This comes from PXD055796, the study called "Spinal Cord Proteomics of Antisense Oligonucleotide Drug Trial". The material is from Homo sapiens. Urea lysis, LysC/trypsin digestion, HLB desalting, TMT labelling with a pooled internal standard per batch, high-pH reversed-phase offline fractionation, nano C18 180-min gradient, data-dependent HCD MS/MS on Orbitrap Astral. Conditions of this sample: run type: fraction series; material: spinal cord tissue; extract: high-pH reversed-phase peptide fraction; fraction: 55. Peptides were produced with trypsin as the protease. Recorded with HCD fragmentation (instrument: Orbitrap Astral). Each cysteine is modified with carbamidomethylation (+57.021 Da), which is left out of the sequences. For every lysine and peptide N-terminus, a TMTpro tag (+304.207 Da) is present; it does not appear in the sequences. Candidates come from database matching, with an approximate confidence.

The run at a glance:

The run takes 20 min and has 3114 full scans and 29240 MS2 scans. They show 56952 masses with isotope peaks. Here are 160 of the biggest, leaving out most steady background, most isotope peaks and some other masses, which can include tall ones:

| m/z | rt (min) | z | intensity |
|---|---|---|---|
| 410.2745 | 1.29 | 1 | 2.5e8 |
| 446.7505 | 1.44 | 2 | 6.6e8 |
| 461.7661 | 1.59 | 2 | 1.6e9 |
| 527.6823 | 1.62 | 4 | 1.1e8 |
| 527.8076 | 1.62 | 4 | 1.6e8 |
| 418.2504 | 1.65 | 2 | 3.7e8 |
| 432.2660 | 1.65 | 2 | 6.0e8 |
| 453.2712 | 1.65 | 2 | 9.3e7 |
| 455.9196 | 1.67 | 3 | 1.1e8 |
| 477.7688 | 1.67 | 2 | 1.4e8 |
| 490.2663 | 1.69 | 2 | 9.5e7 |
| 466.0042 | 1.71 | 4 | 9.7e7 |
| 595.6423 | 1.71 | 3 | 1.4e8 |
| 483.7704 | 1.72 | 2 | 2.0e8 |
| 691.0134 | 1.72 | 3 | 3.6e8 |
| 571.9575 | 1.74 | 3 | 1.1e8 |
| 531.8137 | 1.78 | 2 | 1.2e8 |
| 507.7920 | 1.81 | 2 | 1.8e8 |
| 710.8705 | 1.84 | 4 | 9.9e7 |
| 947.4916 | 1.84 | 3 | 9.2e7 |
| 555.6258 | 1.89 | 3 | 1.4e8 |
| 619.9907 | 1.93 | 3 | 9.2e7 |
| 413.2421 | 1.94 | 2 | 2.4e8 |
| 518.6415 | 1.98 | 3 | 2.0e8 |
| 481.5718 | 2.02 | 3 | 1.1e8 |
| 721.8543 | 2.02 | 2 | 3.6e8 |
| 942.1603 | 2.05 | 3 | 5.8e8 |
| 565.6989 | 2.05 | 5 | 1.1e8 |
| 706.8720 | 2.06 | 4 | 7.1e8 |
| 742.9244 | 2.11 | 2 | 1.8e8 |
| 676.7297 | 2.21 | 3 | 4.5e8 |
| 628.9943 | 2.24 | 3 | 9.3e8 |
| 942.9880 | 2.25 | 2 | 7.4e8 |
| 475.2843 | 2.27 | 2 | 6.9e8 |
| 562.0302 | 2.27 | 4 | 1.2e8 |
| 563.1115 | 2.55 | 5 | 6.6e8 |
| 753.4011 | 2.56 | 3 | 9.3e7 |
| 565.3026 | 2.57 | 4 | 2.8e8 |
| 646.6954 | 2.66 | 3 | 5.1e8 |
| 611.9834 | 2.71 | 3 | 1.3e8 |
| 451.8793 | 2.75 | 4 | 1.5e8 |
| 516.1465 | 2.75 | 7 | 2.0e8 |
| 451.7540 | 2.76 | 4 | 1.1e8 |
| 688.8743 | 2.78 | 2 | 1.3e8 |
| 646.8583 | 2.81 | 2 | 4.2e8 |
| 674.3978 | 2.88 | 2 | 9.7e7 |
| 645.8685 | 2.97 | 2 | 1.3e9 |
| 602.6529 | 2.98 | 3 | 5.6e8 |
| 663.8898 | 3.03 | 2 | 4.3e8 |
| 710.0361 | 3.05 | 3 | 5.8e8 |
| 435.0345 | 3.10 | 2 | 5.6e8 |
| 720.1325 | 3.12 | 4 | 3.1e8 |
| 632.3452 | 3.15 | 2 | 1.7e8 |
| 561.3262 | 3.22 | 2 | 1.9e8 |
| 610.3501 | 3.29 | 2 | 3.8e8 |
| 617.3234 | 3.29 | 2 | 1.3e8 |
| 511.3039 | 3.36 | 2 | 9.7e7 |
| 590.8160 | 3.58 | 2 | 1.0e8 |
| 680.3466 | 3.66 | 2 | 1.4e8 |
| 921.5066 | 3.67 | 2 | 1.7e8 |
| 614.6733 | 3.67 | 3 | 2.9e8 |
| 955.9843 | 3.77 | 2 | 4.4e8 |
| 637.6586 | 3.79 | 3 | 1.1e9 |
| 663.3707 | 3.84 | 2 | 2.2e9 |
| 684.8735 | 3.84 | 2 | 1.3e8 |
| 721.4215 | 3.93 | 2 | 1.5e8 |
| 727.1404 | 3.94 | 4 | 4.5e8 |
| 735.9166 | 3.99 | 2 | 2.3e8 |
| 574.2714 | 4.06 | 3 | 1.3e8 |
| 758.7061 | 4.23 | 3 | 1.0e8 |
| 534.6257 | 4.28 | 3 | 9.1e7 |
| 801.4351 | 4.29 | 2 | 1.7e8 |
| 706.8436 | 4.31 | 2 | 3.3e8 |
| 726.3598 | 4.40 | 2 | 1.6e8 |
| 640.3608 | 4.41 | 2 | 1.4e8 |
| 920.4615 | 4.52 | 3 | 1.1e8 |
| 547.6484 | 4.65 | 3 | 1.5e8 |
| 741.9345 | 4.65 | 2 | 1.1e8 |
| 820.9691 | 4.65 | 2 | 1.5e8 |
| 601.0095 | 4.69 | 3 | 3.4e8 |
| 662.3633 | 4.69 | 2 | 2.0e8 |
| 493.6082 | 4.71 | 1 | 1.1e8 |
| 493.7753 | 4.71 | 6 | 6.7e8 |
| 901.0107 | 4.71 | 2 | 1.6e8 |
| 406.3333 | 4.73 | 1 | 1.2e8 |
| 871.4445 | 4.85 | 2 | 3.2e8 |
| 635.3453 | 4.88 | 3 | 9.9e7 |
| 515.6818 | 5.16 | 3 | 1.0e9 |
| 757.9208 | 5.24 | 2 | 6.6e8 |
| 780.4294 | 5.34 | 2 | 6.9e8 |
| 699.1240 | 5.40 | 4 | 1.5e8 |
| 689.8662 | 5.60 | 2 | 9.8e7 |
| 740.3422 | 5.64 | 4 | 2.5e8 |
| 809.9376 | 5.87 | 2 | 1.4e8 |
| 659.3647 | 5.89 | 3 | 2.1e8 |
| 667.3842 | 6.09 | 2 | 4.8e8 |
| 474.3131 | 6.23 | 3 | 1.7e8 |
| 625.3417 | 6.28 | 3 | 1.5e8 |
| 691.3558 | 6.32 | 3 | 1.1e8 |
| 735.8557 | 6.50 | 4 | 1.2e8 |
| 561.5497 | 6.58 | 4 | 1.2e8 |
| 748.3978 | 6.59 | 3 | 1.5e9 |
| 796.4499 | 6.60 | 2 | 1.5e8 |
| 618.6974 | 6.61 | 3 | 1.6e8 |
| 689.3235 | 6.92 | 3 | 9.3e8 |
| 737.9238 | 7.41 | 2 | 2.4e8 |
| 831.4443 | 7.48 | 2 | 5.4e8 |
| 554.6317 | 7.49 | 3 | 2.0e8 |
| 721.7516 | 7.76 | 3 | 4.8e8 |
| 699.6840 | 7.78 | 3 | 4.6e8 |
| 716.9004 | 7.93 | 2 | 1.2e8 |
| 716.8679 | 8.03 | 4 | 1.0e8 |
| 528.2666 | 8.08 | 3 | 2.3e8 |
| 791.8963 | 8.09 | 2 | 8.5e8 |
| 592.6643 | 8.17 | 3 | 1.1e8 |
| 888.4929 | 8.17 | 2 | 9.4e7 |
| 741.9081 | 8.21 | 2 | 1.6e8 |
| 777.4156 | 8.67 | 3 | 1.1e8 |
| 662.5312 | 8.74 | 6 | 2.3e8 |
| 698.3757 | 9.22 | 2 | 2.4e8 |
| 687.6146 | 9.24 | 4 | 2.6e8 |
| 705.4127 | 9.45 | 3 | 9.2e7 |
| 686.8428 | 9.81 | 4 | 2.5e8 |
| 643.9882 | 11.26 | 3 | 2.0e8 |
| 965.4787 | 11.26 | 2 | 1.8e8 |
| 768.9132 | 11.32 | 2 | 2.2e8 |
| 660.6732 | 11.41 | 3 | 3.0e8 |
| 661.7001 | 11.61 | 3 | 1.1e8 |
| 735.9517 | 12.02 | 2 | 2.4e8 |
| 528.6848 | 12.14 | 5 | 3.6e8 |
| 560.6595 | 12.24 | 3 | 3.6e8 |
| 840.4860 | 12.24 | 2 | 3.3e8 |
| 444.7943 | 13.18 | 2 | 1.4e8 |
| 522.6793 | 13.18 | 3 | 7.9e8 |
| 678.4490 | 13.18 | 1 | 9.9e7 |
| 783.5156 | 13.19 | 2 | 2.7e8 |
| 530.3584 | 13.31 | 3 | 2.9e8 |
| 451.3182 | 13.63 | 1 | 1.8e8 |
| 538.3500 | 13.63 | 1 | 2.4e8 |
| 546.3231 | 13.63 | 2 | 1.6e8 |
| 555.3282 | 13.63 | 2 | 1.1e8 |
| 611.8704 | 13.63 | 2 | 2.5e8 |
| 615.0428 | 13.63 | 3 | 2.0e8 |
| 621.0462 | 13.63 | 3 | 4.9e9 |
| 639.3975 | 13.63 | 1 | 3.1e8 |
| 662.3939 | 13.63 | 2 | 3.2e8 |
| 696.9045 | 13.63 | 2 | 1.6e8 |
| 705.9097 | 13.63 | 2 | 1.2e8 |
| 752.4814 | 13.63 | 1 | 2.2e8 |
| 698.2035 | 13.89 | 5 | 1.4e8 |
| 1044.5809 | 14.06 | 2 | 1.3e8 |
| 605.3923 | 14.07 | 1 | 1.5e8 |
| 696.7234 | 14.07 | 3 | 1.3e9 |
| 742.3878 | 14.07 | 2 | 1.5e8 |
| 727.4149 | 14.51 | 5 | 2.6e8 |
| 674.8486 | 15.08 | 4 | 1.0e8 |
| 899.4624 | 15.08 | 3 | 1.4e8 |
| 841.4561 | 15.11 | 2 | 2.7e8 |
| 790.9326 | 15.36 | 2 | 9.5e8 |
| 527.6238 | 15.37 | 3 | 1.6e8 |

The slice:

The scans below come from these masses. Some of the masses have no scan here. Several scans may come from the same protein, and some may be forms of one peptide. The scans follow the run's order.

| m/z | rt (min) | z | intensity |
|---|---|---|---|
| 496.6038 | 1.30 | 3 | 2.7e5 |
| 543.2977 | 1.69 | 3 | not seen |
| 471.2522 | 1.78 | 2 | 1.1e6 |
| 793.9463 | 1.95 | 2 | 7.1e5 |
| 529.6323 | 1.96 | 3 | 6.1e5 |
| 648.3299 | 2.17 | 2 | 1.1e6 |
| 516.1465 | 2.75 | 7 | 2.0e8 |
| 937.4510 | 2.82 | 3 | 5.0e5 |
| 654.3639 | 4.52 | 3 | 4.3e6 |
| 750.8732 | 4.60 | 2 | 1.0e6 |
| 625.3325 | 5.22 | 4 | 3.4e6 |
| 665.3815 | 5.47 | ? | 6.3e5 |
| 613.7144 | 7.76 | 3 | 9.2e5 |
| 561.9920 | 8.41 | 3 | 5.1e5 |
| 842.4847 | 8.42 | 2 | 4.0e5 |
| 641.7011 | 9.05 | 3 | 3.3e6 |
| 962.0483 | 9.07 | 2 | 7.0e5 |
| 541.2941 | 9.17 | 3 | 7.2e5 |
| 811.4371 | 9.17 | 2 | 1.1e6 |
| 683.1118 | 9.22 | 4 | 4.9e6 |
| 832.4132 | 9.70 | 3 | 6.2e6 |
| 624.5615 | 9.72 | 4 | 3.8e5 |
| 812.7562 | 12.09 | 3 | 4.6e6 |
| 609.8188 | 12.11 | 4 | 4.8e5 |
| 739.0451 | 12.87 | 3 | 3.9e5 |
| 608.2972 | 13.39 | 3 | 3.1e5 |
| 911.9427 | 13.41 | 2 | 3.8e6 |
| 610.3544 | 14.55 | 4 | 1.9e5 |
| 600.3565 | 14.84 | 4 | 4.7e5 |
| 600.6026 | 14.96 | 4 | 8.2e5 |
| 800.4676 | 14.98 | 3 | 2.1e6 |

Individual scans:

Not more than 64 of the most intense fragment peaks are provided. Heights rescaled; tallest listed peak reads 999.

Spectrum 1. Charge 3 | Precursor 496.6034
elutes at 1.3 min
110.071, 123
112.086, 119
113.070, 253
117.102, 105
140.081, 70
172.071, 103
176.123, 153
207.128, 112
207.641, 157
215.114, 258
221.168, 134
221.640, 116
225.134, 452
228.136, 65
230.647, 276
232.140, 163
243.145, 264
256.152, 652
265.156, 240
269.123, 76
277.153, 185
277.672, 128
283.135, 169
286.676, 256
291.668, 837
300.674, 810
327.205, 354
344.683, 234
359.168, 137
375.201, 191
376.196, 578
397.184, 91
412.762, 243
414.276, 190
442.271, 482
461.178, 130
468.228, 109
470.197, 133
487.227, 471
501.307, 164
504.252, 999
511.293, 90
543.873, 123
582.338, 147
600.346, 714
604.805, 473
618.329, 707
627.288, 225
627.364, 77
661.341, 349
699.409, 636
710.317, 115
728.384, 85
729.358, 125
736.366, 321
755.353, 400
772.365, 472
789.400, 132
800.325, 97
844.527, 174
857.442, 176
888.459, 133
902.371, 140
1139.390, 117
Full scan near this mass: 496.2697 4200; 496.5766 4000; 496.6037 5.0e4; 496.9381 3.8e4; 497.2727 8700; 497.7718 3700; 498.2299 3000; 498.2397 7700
Annotation: 232.140 y2, 376.196 y4, 504.252 y5, 661.341 y6, 789.400 y7, 888.459 y8, 442.271 b1, 221.640 b1²⁺, 265.156 b2²⁺, 600.346 b3, 300.674 b3²⁺, 699.409 b4, 215.114 y2-NH3, 359.168 y4-NH3, 487.227 y5-NH3, 772.365 y7-NH3, 511.293 b2-H2O, 256.152 b2-H2O²⁺, 582.338 b3-H2O, 291.668 b3-H2O²⁺, 414.276 a1, 501.307 a2, 110.071 Imm-H, 112.086 Imm-R-NH3
Sequences that fit:
1) HSAVQR(cit)QGSGR (90%)

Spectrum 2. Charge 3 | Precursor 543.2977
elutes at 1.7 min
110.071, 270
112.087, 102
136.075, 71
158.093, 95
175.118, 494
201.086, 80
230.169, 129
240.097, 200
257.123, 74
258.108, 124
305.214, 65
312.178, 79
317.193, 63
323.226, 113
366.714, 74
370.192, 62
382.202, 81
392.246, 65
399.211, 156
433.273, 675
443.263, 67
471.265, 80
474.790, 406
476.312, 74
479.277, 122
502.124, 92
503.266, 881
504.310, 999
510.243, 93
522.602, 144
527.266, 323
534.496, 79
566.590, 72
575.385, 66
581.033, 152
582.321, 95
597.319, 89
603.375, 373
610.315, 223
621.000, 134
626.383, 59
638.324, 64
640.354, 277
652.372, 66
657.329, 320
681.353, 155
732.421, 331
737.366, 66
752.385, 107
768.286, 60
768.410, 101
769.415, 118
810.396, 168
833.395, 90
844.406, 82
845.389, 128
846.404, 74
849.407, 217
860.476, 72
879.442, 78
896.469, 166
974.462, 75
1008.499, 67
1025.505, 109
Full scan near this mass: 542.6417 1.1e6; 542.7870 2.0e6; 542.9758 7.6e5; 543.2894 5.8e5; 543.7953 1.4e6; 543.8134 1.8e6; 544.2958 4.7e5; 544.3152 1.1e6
Annotation: 175.118 y1, 312.178 y2, 399.211 y3, 527.266 y4, 640.354 y5, 768.410 y6, 896.469 y7, 1025.505 y8, 433.273 b1, 504.310 b2, 603.375 b3, 732.421 b4, 860.476 b5, 158.093 y1-NH3, 510.243 y4-NH3, 879.442 y7-NH3, 1008.499 y8-NH3, 476.312 a2, 575.385 a3, 240.097 internal-EQ-H2O, 257.123 internal-QQ, 258.108 internal-EQ, 110.071 Imm-H, 112.087 Imm-R-NH3, 305.214 whole tag
Sequences that fit:
1) QAVEQQIQSHR (99%)

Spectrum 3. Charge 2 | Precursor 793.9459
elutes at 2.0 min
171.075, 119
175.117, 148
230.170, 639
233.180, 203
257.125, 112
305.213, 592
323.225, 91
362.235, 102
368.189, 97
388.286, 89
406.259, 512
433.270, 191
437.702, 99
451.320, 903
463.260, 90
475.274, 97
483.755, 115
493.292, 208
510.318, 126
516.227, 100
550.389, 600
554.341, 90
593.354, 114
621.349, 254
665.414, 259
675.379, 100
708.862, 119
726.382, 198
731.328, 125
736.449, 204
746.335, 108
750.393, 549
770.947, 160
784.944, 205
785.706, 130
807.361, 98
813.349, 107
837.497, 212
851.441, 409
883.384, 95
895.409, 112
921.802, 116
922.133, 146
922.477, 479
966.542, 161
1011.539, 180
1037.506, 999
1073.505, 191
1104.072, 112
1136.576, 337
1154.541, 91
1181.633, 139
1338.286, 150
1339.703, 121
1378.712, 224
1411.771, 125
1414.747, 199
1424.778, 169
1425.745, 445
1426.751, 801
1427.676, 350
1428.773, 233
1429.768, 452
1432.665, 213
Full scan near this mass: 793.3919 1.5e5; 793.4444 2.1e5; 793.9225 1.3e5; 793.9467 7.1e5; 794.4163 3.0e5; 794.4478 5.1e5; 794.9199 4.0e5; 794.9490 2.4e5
Annotation: 451.320 y1, 550.389 y2, 665.414 y3, 736.449 y4, 837.497 y5, 966.542 y6, 1181.633 y8, 406.259 b1, 493.292 b2, 621.349 b3, 750.393 b4, 851.441 b5, 922.477 b6, 1037.506 b7, 1136.576 b8, 593.354 a3, 784.944 p-H2O²⁺, 305.213 whole tag
Sequences that fit:
1) TSQETADVK (99%)

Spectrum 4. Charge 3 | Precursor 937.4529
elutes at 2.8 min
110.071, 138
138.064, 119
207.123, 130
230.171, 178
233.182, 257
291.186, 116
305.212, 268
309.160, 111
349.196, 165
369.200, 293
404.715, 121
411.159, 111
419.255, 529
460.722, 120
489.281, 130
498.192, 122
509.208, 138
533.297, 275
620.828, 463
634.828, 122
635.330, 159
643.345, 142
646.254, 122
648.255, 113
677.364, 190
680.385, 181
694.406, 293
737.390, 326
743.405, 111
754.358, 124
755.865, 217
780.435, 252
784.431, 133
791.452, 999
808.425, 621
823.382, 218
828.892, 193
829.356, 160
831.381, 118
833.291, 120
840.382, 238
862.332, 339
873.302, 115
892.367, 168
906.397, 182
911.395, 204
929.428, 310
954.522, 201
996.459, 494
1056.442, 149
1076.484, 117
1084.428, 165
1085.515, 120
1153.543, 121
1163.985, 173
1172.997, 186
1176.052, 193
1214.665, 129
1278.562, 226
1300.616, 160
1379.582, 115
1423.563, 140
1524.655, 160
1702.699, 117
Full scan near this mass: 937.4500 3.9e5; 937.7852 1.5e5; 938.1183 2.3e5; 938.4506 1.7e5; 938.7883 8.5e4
Annotation: 694.406 y3, 791.452 y4, 954.522 y5, 1300.616 y8, 840.382 y11²⁺, 419.255 b1, 533.297 b2, 737.390 b4, 808.425 b5, 634.828 b9²⁺, 755.865 b11²⁺, 831.381 y11-H2O²⁺, 780.435 a5, 110.071 Imm-H, 305.212 whole tag, 635.330 b9²⁺ iso1
Sequences that fit:
1) NNFGAEPPHQNGECYPNEK (99%)

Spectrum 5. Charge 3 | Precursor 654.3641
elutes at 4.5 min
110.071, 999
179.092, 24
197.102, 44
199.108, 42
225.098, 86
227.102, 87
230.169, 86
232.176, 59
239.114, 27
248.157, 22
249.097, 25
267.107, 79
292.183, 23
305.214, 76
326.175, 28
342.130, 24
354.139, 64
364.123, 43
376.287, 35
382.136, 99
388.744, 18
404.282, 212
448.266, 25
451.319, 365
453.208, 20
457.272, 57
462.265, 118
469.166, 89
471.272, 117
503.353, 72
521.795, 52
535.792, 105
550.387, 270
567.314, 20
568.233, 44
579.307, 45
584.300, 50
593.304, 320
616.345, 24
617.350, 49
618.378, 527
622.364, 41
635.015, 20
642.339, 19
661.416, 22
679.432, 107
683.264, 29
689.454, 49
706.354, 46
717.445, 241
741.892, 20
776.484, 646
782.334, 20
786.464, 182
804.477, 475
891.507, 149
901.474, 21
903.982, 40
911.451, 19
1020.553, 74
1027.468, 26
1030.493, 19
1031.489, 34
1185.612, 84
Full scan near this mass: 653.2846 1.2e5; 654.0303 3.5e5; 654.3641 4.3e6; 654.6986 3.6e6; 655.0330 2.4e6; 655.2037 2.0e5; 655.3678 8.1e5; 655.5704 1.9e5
Annotation: 451.319 y1, 550.387 y2, 679.432 y3, 776.484 y4, 388.744 y4²⁺, 891.507 y5, 1020.553 y6, 579.307 y7²⁺, 404.282 b1, 503.353 b2, 618.378 b3, 717.445 b4, 804.477 b5, 471.272 b6²⁺, 535.792 b7²⁺, 1185.612 b8, 593.304 b8²⁺, 706.354 b10²⁺, 661.416 y3-H2O, 786.464 b5-H2O, 462.265 b6-H2O²⁺, 584.300 b8-H2O²⁺, 376.287 a1, 689.454 a4, 197.102 internal-SH-CO, 199.108 internal-PE-CO, 225.098 internal-SH, 227.102 internal-PE, 239.114 internal-HE-CO, 249.097 internal-HE-H2O, 267.107 internal-HE, 342.130 internal-EDP, 354.139 internal-SHE, 364.123 internal-HED-H2O, 382.136 internal-HED, 453.208 internal-VSHE, 469.166 internal-SHED, 110.071 Imm-H, 305.214 whole tag
Sequences that fit:
1) VVDVSHEDPEVK (99%)

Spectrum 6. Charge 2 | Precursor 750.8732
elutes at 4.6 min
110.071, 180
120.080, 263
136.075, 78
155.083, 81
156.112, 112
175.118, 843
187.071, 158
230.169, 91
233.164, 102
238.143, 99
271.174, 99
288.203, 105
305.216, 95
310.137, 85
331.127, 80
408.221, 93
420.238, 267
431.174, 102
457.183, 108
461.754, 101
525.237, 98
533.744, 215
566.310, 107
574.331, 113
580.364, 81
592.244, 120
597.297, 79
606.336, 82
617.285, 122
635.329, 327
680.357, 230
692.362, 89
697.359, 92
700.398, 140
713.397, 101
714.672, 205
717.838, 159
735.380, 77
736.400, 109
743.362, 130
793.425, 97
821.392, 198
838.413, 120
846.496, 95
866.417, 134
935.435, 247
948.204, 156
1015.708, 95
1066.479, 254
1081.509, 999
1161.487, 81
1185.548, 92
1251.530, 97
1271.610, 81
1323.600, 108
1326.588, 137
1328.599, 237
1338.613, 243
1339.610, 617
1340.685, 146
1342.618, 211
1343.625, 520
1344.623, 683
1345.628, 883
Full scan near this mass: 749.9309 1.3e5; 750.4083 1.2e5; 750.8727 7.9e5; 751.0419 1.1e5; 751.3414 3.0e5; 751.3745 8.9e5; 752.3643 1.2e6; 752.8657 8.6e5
Annotation: 175.118 y1, 288.203 y2, 566.310 y4, 680.357 y5, 866.417 y7, 1081.509 y9, 420.238 b1, 635.329 b3, 692.362 b4, 821.392 b5, 935.435 b6, 1066.479 b7, 271.174 y2-NH3, 120.080 Imm-F, 305.216 whole tag
Sequences that fit:
1) DSQGENMFLR (99%)

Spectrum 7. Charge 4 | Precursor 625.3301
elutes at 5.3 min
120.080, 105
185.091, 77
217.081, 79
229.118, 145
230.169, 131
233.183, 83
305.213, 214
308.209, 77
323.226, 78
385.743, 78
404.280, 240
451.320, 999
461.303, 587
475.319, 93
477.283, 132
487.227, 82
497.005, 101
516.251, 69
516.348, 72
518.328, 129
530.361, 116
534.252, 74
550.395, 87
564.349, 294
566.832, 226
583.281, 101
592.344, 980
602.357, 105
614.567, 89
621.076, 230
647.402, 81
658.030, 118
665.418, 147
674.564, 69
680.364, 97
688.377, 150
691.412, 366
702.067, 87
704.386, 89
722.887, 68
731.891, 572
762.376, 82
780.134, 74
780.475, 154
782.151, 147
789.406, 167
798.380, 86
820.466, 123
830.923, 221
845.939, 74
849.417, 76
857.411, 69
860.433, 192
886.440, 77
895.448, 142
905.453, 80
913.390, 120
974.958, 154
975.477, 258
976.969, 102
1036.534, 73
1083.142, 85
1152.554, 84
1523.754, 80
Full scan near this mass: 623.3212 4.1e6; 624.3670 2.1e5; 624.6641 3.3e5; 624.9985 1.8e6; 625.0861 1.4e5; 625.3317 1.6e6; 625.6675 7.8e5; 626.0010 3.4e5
Annotation: 451.320 y1, 550.395 y2, 665.418 y3, 566.832 y7²⁺, 688.377 y9²⁺, 731.891 y10²⁺, 789.406 y11²⁺, 404.280 b1, 461.303 b2, 592.344 b3, 691.412 b4, 820.466 b5, 1036.534 b7, 974.958 b15²⁺, 647.402 y3-H2O, 722.887 y10-H2O²⁺, 830.923 y12-H2O²⁺, 895.448 y13-H2O²⁺, 564.349 a3, 621.076 p-NH3⁴⁺, 217.081 internal-TN(deam), 229.118 internal-VE, 487.227 internal-SQDR, 305.213 whole tag
Sequences that fit:
1) VGMVETN(deam)SQDRPVDDVK (99%)

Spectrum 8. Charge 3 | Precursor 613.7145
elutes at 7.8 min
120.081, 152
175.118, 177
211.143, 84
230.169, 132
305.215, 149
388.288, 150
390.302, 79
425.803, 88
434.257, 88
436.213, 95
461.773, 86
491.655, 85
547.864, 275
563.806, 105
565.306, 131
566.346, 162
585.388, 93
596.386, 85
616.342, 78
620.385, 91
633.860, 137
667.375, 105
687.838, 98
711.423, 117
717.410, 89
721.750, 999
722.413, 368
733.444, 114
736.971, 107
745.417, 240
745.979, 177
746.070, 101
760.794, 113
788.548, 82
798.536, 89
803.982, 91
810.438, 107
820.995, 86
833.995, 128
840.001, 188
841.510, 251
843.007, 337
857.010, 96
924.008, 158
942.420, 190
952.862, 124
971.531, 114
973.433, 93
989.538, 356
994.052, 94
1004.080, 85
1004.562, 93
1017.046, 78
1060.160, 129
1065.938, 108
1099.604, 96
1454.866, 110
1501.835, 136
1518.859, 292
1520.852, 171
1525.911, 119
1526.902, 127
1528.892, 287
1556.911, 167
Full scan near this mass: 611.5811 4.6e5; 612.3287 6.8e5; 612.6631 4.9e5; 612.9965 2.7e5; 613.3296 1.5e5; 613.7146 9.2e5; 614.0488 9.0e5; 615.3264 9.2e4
Annotation: 175.118 y1, 436.213 y4, 745.417 y7, 989.538 y9, 711.423 y10²⁺, 425.803 b2²⁺, 547.864 b4²⁺, 596.386 b5²⁺, 745.979 b8²⁺, 971.531 y9-H2O, 736.971 b8-H2O²⁺, 390.302 a1, 120.081 Imm-F, 305.215 whole tag
Sequences that fit:
1) IKPFPLVSSSR (99%)

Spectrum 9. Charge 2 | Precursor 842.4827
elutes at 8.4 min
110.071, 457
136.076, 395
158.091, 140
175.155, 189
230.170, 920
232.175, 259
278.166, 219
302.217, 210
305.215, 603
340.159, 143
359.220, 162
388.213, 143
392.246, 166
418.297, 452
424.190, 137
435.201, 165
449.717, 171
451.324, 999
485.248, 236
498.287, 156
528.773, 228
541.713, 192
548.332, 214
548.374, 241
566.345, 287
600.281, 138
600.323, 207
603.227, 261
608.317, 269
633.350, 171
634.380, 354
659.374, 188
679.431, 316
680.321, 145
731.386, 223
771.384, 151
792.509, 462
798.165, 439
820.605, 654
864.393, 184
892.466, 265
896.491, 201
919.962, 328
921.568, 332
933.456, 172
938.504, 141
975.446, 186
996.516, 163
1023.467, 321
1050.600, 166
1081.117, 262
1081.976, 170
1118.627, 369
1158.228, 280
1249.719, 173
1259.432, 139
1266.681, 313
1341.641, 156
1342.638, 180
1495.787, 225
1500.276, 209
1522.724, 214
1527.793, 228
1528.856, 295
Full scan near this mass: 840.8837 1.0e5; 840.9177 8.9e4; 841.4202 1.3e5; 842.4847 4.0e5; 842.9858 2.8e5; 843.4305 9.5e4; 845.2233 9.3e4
Annotation: 451.324 y1, 566.345 y2, 679.431 y3, 792.509 y4, 921.568 y5, 1050.600 y6, 1266.681 y8, 418.297 b1, 634.380 b3, 892.466 b5, 1118.627 b7, 548.332 y2-H2O, 305.215 whole tag
Sequences that fit:
1) LSEEELLDK (99%)

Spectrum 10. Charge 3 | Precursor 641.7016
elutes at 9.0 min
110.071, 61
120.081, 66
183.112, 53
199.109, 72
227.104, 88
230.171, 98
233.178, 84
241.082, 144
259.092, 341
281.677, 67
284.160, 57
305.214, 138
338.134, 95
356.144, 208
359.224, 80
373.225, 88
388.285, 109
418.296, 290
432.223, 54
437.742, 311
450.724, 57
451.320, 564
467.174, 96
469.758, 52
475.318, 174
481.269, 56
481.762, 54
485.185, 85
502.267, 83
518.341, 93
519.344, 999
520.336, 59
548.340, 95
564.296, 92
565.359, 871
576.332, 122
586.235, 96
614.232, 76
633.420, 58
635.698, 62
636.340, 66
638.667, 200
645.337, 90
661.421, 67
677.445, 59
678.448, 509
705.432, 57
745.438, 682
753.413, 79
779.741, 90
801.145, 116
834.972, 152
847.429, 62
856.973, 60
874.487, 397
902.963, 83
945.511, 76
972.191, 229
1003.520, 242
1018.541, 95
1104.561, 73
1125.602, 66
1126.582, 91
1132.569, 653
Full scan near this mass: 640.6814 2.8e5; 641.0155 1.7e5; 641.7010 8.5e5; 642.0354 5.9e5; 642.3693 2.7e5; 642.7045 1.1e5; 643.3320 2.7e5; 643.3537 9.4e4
Annotation: 451.320 y1, 565.359 y2, 678.448 y3, 753.413 y10²⁺, 418.296 b1, 519.344 b2, 745.438 b4, 874.487 b5, 1003.520 b6, 1132.569 b7, 548.340 y2-NH3, 661.421 y3-NH3, 645.337 y8-H2O²⁺, 635.698 p-H2O³⁺, 199.109 internal-TP, 227.104 internal-PE, 241.082 internal-EE-H2O, 259.092 internal-EE, 338.134 internal-PEE-H2O, 356.144 internal-PEE, 485.185 internal-PEEE, 614.232 internal-PEEEE, 305.214 whole tag
Sequences that fit:
1) LTPEEEEILNK (99%)

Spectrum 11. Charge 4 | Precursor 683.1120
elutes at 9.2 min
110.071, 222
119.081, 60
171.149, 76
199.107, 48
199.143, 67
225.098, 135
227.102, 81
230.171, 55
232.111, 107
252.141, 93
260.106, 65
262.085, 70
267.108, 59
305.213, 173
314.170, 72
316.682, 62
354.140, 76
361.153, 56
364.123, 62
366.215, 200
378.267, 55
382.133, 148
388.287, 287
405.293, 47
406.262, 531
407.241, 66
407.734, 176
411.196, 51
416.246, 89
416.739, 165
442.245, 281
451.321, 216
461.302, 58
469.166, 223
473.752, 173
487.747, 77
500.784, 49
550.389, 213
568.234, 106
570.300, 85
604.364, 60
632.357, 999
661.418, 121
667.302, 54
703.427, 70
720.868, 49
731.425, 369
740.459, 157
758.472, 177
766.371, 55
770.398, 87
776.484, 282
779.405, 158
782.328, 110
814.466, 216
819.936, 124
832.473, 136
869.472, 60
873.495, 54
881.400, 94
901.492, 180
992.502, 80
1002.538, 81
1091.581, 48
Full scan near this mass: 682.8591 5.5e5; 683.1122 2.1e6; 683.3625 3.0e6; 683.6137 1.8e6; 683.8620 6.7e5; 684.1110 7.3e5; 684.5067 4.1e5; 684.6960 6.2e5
Annotation: none
Sequences that fit: not identified

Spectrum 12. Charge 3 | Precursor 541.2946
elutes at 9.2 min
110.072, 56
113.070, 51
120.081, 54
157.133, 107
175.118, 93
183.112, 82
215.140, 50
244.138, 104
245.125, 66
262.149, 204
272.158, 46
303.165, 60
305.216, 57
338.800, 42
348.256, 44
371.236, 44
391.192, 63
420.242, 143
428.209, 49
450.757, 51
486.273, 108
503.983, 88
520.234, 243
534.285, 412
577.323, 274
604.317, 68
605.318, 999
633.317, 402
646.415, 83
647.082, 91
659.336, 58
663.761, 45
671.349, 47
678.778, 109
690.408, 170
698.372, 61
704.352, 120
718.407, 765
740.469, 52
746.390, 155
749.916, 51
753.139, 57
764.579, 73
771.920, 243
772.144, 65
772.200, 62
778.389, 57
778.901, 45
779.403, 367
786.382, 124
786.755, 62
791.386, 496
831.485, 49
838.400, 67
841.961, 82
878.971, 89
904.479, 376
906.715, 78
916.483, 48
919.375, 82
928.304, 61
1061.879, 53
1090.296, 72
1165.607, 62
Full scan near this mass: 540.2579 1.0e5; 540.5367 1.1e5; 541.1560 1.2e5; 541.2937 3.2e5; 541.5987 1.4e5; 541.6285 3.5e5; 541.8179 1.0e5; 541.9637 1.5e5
Annotation: 175.118 y1, 262.149 y2, 391.192 y3, 520.234 y4, 633.317 y5, 704.352 y6, 791.386 y7, 904.479 y8, 420.242 b1, 534.285 b2, 605.318 b3, 718.407 b4, 831.485 b5, 244.138 y2-H2O, 245.125 y2-NH3, 577.323 a3, 690.408 a4, 272.158 internal-LSA, 305.216 whole tag
Sequences that fit:
1) DNALLSAIEESR (99%)

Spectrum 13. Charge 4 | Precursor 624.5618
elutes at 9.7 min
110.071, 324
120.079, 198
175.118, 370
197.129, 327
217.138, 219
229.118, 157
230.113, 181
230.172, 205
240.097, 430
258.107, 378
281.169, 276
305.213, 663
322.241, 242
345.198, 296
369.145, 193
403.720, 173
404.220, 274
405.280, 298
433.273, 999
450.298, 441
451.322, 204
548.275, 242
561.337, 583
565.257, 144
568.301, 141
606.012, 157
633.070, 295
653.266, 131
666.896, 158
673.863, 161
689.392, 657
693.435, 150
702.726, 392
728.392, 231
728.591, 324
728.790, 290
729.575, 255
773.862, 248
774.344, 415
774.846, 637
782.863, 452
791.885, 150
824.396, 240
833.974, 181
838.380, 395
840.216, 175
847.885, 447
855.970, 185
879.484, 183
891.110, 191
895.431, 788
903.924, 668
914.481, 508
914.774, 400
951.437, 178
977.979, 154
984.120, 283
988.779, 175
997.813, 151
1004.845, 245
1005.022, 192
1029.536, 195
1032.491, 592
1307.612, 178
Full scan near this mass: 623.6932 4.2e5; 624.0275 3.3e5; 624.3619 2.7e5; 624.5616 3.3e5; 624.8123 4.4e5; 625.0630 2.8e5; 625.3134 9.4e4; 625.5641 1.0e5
Annotation: 175.118 y1, 824.396 y6, 895.431 y7, 1032.491 y8, 1307.612 y10, 782.863 y12²⁺, 565.257 y13³⁺, 903.924 y14²⁺, 433.273 b1, 561.337 b2, 689.392 b3, 773.862 y12-H2O²⁺, 774.344 y12-NH3²⁺, 838.380 y13-H2O²⁺, 914.481 b5-NH3, 405.280 a1, 230.113 internal-EQ-CO, 240.097 internal-EQ-H2O, 258.107 internal-EQ, 110.071 Imm-H, 120.079 Imm-F, 305.213 whole tag, 774.846 y12-NH3²⁺ iso1
Sequences that fit:
1) QQQLEQEQFHAFEEMIR (99%)

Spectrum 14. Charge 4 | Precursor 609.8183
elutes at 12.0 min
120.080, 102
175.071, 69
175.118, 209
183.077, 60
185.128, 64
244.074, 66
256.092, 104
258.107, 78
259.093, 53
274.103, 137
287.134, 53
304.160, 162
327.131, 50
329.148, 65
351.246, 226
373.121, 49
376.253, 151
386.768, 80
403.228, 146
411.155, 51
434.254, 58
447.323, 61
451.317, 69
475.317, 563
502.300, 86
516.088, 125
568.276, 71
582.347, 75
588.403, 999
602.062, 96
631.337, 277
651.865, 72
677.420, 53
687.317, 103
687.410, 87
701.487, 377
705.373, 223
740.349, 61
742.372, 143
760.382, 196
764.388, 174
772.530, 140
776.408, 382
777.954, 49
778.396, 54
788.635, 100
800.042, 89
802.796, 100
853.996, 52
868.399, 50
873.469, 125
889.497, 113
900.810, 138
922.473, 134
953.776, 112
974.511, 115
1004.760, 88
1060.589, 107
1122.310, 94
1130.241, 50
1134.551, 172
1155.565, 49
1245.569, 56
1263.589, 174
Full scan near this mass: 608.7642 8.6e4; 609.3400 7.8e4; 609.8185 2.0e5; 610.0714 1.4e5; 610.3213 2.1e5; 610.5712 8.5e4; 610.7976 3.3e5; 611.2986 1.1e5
Annotation: 175.118 y1, 304.160 y2, 403.228 y3, 502.300 y4, 631.337 y5, 760.382 y6, 873.469 y7, 974.511 y8, 1134.551 y9, 1263.589 y10, 868.399 y15²⁺, 376.253 b1, 475.317 b2, 588.403 b3, 701.487 b4, 772.530 b5, 287.134 y2-NH3, 742.372 y6-H2O, 1245.569 y10-H2O, 687.317 y11-H2O²⁺, 447.323 a2, 185.128 internal-LA, 256.092 internal-ASD-H2O, 258.107 internal-QE, 259.093 internal-EE, 274.103 internal-ASD
Sequences that fit:
1) AVLLASDAQECTLEEVVER (99%)

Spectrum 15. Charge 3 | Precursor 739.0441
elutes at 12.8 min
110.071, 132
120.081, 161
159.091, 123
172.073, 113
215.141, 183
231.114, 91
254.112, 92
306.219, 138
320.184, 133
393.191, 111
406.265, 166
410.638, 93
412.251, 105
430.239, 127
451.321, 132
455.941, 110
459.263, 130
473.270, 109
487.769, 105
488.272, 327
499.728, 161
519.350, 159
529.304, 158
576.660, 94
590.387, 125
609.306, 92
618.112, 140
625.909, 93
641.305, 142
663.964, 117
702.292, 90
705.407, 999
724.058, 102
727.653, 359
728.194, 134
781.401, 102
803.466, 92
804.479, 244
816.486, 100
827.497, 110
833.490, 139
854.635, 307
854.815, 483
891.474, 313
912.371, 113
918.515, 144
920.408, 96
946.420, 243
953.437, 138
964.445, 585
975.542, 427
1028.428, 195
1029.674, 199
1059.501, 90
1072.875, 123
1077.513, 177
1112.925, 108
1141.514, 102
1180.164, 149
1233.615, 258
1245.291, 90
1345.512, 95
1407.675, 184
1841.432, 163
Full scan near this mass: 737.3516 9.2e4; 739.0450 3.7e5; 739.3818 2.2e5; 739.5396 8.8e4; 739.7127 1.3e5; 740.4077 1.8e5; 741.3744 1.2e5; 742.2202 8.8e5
Annotation: 393.191 y3, 641.305 y5, 1028.428 y8, 1141.514 y9, 406.265 b1, 519.350 b2, 590.387 b3, 705.407 b4, 804.479 b5, 918.515 b6, 975.542 b7, 430.239 y4-CH4SO, 1077.513 y9-CH4SO, 1233.615 y11-CH4SO, 120.081 Imm-F
Sequences that fit:
1) TLADVNGVIEEEFTM(ox)AR (99%)

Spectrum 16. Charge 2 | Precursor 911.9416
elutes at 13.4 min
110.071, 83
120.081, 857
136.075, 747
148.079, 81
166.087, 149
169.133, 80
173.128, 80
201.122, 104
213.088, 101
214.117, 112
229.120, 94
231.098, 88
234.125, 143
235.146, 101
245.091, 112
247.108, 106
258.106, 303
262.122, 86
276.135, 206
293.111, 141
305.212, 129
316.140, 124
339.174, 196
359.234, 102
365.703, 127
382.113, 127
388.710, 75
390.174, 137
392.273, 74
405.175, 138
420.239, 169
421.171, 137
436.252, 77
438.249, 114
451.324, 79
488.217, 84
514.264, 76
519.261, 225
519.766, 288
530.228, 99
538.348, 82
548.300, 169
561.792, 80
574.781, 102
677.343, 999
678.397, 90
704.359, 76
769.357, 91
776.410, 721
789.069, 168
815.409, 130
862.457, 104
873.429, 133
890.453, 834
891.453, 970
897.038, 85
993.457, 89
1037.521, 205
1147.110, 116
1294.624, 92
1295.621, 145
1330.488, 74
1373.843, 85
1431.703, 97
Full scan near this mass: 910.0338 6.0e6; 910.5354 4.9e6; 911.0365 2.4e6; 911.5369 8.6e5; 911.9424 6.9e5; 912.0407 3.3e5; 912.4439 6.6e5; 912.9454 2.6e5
Annotation: 166.087 y1, 420.239 b1, 548.300 b2, 677.343 b3, 776.410 b4, 890.453 b5, 1037.521 b6, 1294.624 b8, 873.429 b5-NH3, 862.457 a5, 173.128 internal-VT-CO, 201.122 internal-VT, 214.117 internal-VN, 229.120 internal-EV, 258.106 internal-QE, 276.135 internal-FQ, 293.111 internal-EY, 390.174 internal-NFQ, 405.175 internal-FQE, 421.171 internal-QEY, 120.081 Imm-F, 136.075 Imm-Y, 305.212 whole tag, 1295.621 b8 iso1
Sequences that fit:
1) DQEVNFQEYVTF (99%)

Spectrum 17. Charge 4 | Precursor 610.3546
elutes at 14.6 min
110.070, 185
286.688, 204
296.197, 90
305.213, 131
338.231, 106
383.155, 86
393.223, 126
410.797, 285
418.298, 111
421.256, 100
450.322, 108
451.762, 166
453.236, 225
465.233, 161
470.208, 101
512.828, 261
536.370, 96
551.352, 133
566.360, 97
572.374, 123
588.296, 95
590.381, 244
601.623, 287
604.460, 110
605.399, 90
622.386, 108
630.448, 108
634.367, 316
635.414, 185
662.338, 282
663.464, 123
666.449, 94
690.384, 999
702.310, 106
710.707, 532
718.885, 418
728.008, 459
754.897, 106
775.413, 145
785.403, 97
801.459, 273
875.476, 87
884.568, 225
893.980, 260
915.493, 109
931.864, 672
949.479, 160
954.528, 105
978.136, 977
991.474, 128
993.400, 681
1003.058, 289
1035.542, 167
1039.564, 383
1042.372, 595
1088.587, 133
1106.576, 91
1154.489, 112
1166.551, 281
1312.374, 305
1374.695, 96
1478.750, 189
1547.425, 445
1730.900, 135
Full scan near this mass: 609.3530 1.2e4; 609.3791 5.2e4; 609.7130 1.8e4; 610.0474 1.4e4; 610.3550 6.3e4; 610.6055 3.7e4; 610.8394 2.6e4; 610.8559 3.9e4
Annotation: none
Sequences that fit: unassigned

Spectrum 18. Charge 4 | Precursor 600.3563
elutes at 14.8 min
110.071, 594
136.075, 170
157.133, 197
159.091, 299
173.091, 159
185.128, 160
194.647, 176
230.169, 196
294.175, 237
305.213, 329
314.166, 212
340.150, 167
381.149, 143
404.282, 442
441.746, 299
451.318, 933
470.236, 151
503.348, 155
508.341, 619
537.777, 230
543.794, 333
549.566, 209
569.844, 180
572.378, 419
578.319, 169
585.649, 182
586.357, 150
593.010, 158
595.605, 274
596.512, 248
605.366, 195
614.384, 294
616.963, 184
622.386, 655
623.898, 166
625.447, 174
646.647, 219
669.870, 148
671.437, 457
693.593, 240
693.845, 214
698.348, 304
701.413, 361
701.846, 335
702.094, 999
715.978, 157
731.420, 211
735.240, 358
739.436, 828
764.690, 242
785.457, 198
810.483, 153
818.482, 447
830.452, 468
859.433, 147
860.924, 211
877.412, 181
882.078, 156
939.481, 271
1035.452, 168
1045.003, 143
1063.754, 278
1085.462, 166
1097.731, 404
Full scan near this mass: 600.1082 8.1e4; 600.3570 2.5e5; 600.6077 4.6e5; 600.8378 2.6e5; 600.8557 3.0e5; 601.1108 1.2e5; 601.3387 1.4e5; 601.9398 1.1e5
Annotation: 451.318 y1, 508.341 y2, 622.386 y3, 404.282 b1, 503.348 b2, 572.378 b3, 671.437 b4, 1097.731 b8, 739.436 b11²⁺, 605.366 y3-NH3, 381.149 internal-HQD, 110.071 Imm-H, 159.091 Imm-W, 305.213 whole tag
Sequences that fit:
1) VVS(-h2o)VLTVLHQDWLNGK (90%)

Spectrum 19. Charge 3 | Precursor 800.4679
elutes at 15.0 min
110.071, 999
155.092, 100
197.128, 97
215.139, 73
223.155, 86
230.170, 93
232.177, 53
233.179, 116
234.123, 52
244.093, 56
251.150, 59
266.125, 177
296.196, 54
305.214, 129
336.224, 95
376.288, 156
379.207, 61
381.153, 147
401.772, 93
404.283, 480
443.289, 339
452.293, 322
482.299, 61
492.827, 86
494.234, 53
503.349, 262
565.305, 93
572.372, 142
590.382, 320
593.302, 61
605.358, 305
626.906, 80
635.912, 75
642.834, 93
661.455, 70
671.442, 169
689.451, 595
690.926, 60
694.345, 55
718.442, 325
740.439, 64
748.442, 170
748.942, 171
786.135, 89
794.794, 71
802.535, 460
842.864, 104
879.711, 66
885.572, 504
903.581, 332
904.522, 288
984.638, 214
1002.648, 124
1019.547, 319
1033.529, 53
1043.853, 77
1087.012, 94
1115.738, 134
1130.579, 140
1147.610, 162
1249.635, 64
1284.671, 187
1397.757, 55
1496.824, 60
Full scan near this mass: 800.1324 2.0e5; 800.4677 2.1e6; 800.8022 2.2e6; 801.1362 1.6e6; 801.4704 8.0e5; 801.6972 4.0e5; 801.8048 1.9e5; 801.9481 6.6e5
Annotation: 605.358 y3, 718.442 y4, 904.522 y5, 1019.547 y6, 1147.610 y7, 1284.671 y8, 642.834 y8²⁺, 1397.757 y9, 1496.824 y10, 404.283 b1, 503.349 b2, 590.382 b3, 689.451 b4, 802.535 b5, 903.581 b6, 1002.648 b7, 1115.738 b8, 626.906 b9²⁺, 690.926 b10²⁺, 748.442 b11²⁺, 1130.579 y7-NH3, 565.305 y7-H2O²⁺, 572.372 b3-H2O, 671.442 b4-H2O, 885.572 b6-H2O, 984.638 b7-H2O, 376.288 a1, 661.455 a4, 794.794 p-NH3³⁺, 197.128 internal-LT-H2O, 215.139 internal-LT, 223.155 internal-LH-CO, 244.093 internal-QD, 251.150 internal-LH, 266.125 internal-HQ, 379.207 internal-LHQ, 381.153 internal-HQD, 494.234 internal-LHQD, 110.071 Imm-H, 305.214 whole tag, 748.942 b11²⁺ iso1
Sequences that fit:
1) VVSVLTVLHQDWLN(-nh3)GK (75%)

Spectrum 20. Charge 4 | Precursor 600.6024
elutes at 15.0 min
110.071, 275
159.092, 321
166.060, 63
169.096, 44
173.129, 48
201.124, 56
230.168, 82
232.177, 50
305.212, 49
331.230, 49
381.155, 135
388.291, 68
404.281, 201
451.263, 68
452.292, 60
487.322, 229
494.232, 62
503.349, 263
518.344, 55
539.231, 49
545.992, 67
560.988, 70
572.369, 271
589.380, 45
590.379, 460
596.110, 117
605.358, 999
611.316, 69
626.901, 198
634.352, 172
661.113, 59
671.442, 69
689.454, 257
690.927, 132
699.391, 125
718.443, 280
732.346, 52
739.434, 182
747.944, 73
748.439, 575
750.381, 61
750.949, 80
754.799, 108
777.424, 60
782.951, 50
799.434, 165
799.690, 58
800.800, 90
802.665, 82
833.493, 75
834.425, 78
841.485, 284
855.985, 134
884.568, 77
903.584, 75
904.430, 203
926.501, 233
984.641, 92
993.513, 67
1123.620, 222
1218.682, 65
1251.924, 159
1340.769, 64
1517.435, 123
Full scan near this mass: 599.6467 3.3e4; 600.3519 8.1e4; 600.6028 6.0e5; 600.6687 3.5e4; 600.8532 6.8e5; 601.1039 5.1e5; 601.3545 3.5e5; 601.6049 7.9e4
Annotation: 605.358 y3, 718.443 y4, 699.391 y9²⁺, 799.434 y11²⁺, 855.985 y12²⁺, 404.281 b1, 503.349 b2, 590.379 b3, 689.454 b4, 903.584 b6, 626.901 b9²⁺, 690.927 b10²⁺, 748.439 b11²⁺, 841.485 b12²⁺, 572.369 b3-H2O, 671.442 b4-H2O, 984.641 b7-H2O, 739.434 b11-H2O²⁺, 596.110 p-H2O⁴⁺, 173.129 internal-TV-CO, 201.124 internal-TV, 381.155 internal-HQD, 451.263 internal-TVLH, 494.232 internal-LHQD, 110.071 Imm-H, 159.092 Imm-W, 305.212 whole tag
Sequences that fit:
1) VVSVLTVLHQDWLN(-nh3)GK (75%)

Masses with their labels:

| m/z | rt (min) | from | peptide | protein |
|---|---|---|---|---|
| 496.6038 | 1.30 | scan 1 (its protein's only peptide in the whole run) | HSAVQR(cit)QGSGR | ATXN2L (rests on one peptide) |
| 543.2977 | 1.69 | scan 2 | QAVEQQIQSHR | KIF5B |
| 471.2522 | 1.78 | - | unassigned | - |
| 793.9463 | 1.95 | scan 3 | TSQETADVK | NUP93 |
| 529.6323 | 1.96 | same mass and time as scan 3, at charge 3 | TSQETADVK | NUP93 |
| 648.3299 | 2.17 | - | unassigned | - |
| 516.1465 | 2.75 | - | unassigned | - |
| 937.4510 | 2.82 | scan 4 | NNFGAEPPHQNGECYPNEK | HSPH1 |
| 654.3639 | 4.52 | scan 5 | VVDVSHEDPEVK | Immunoglobulin gamma-1 heavy chain (P0DOX5) (or a close relative) |
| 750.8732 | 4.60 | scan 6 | DSQGENMFLR | NUP93 |
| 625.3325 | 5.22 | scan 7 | VGMVETN(deam)SQDRPVDDVK | PPIL1 |
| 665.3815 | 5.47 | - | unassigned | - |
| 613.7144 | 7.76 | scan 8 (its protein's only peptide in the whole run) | IKPFPLVSSSR | ARHGEF26 (rests on one peptide) |
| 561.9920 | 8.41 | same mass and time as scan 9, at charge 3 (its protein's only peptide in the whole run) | LSEEELLDK | IFI35 (rests on one peptide) |
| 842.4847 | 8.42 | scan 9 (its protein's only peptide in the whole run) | LSEEELLDK | IFI35 (rests on one peptide) |
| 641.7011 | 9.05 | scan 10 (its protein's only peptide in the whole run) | LTPEEEEILNK | RPS8 (rests on one peptide) |
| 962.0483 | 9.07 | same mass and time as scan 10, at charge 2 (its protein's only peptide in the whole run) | LTPEEEEILNK | RPS8 (rests on one peptide) |
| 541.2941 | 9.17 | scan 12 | DNALLSAIEESR | NUP93 |
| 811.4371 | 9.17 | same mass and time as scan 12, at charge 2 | DNALLSAIEESR | NUP93 |
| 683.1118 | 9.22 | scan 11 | unassigned | - |
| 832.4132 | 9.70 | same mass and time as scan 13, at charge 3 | QQQLEQEQFHAFEEMIR | STAMBP |
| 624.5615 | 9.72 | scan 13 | QQQLEQEQFHAFEEMIR | STAMBP |
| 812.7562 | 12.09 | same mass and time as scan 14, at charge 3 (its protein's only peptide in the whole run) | AVLLASDAQECTLEEVVER | INF2 (rests on one peptide) |
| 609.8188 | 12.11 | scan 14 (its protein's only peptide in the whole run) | AVLLASDAQECTLEEVVER | INF2 (rests on one peptide) |
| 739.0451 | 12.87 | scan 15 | TLADVNGVIEEEFTM(ox)AR | KIF5C |
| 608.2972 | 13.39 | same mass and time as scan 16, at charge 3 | DQEVNFQEYVTF | S100A6 |
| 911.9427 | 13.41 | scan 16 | DQEVNFQEYVTF | S100A6 |
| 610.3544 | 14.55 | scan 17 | unassigned | - |
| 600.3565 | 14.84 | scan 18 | VVS(-h2o)VLTVLHQDWLNGK | Immunoglobulin gamma-1 heavy chain (P0DOX5) (or a close relative) |
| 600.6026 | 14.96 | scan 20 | VVSVLTVLHQDWLN(-nh3)GK (uncertain) | Immunoglobulin gamma-1 heavy chain (P0DOX5) (or a close relative), if the peptide is right |
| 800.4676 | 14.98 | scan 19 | VVSVLTVLHQDWLN(-nh3)GK (uncertain) | Immunoglobulin gamma-1 heavy chain (P0DOX5) (or a close relative), if the peptide is right |

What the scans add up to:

- Scans 3, 6 and 12: 3 peptides of Nuclear pore complex protein Nup93 (NUP93, Q8N1F7). These scans cover residues 51-59, 107-118 and 559-568 of its 819 residues.
- Scans 5 and 18: 2 peptides of Immunoglobulin gamma-1 heavy chain (P0DOX5). These scans cover residues 265-276 and 304-319 of its 449 residues. Each could also come from a close relative. Scans 19 and 20 may belong here too.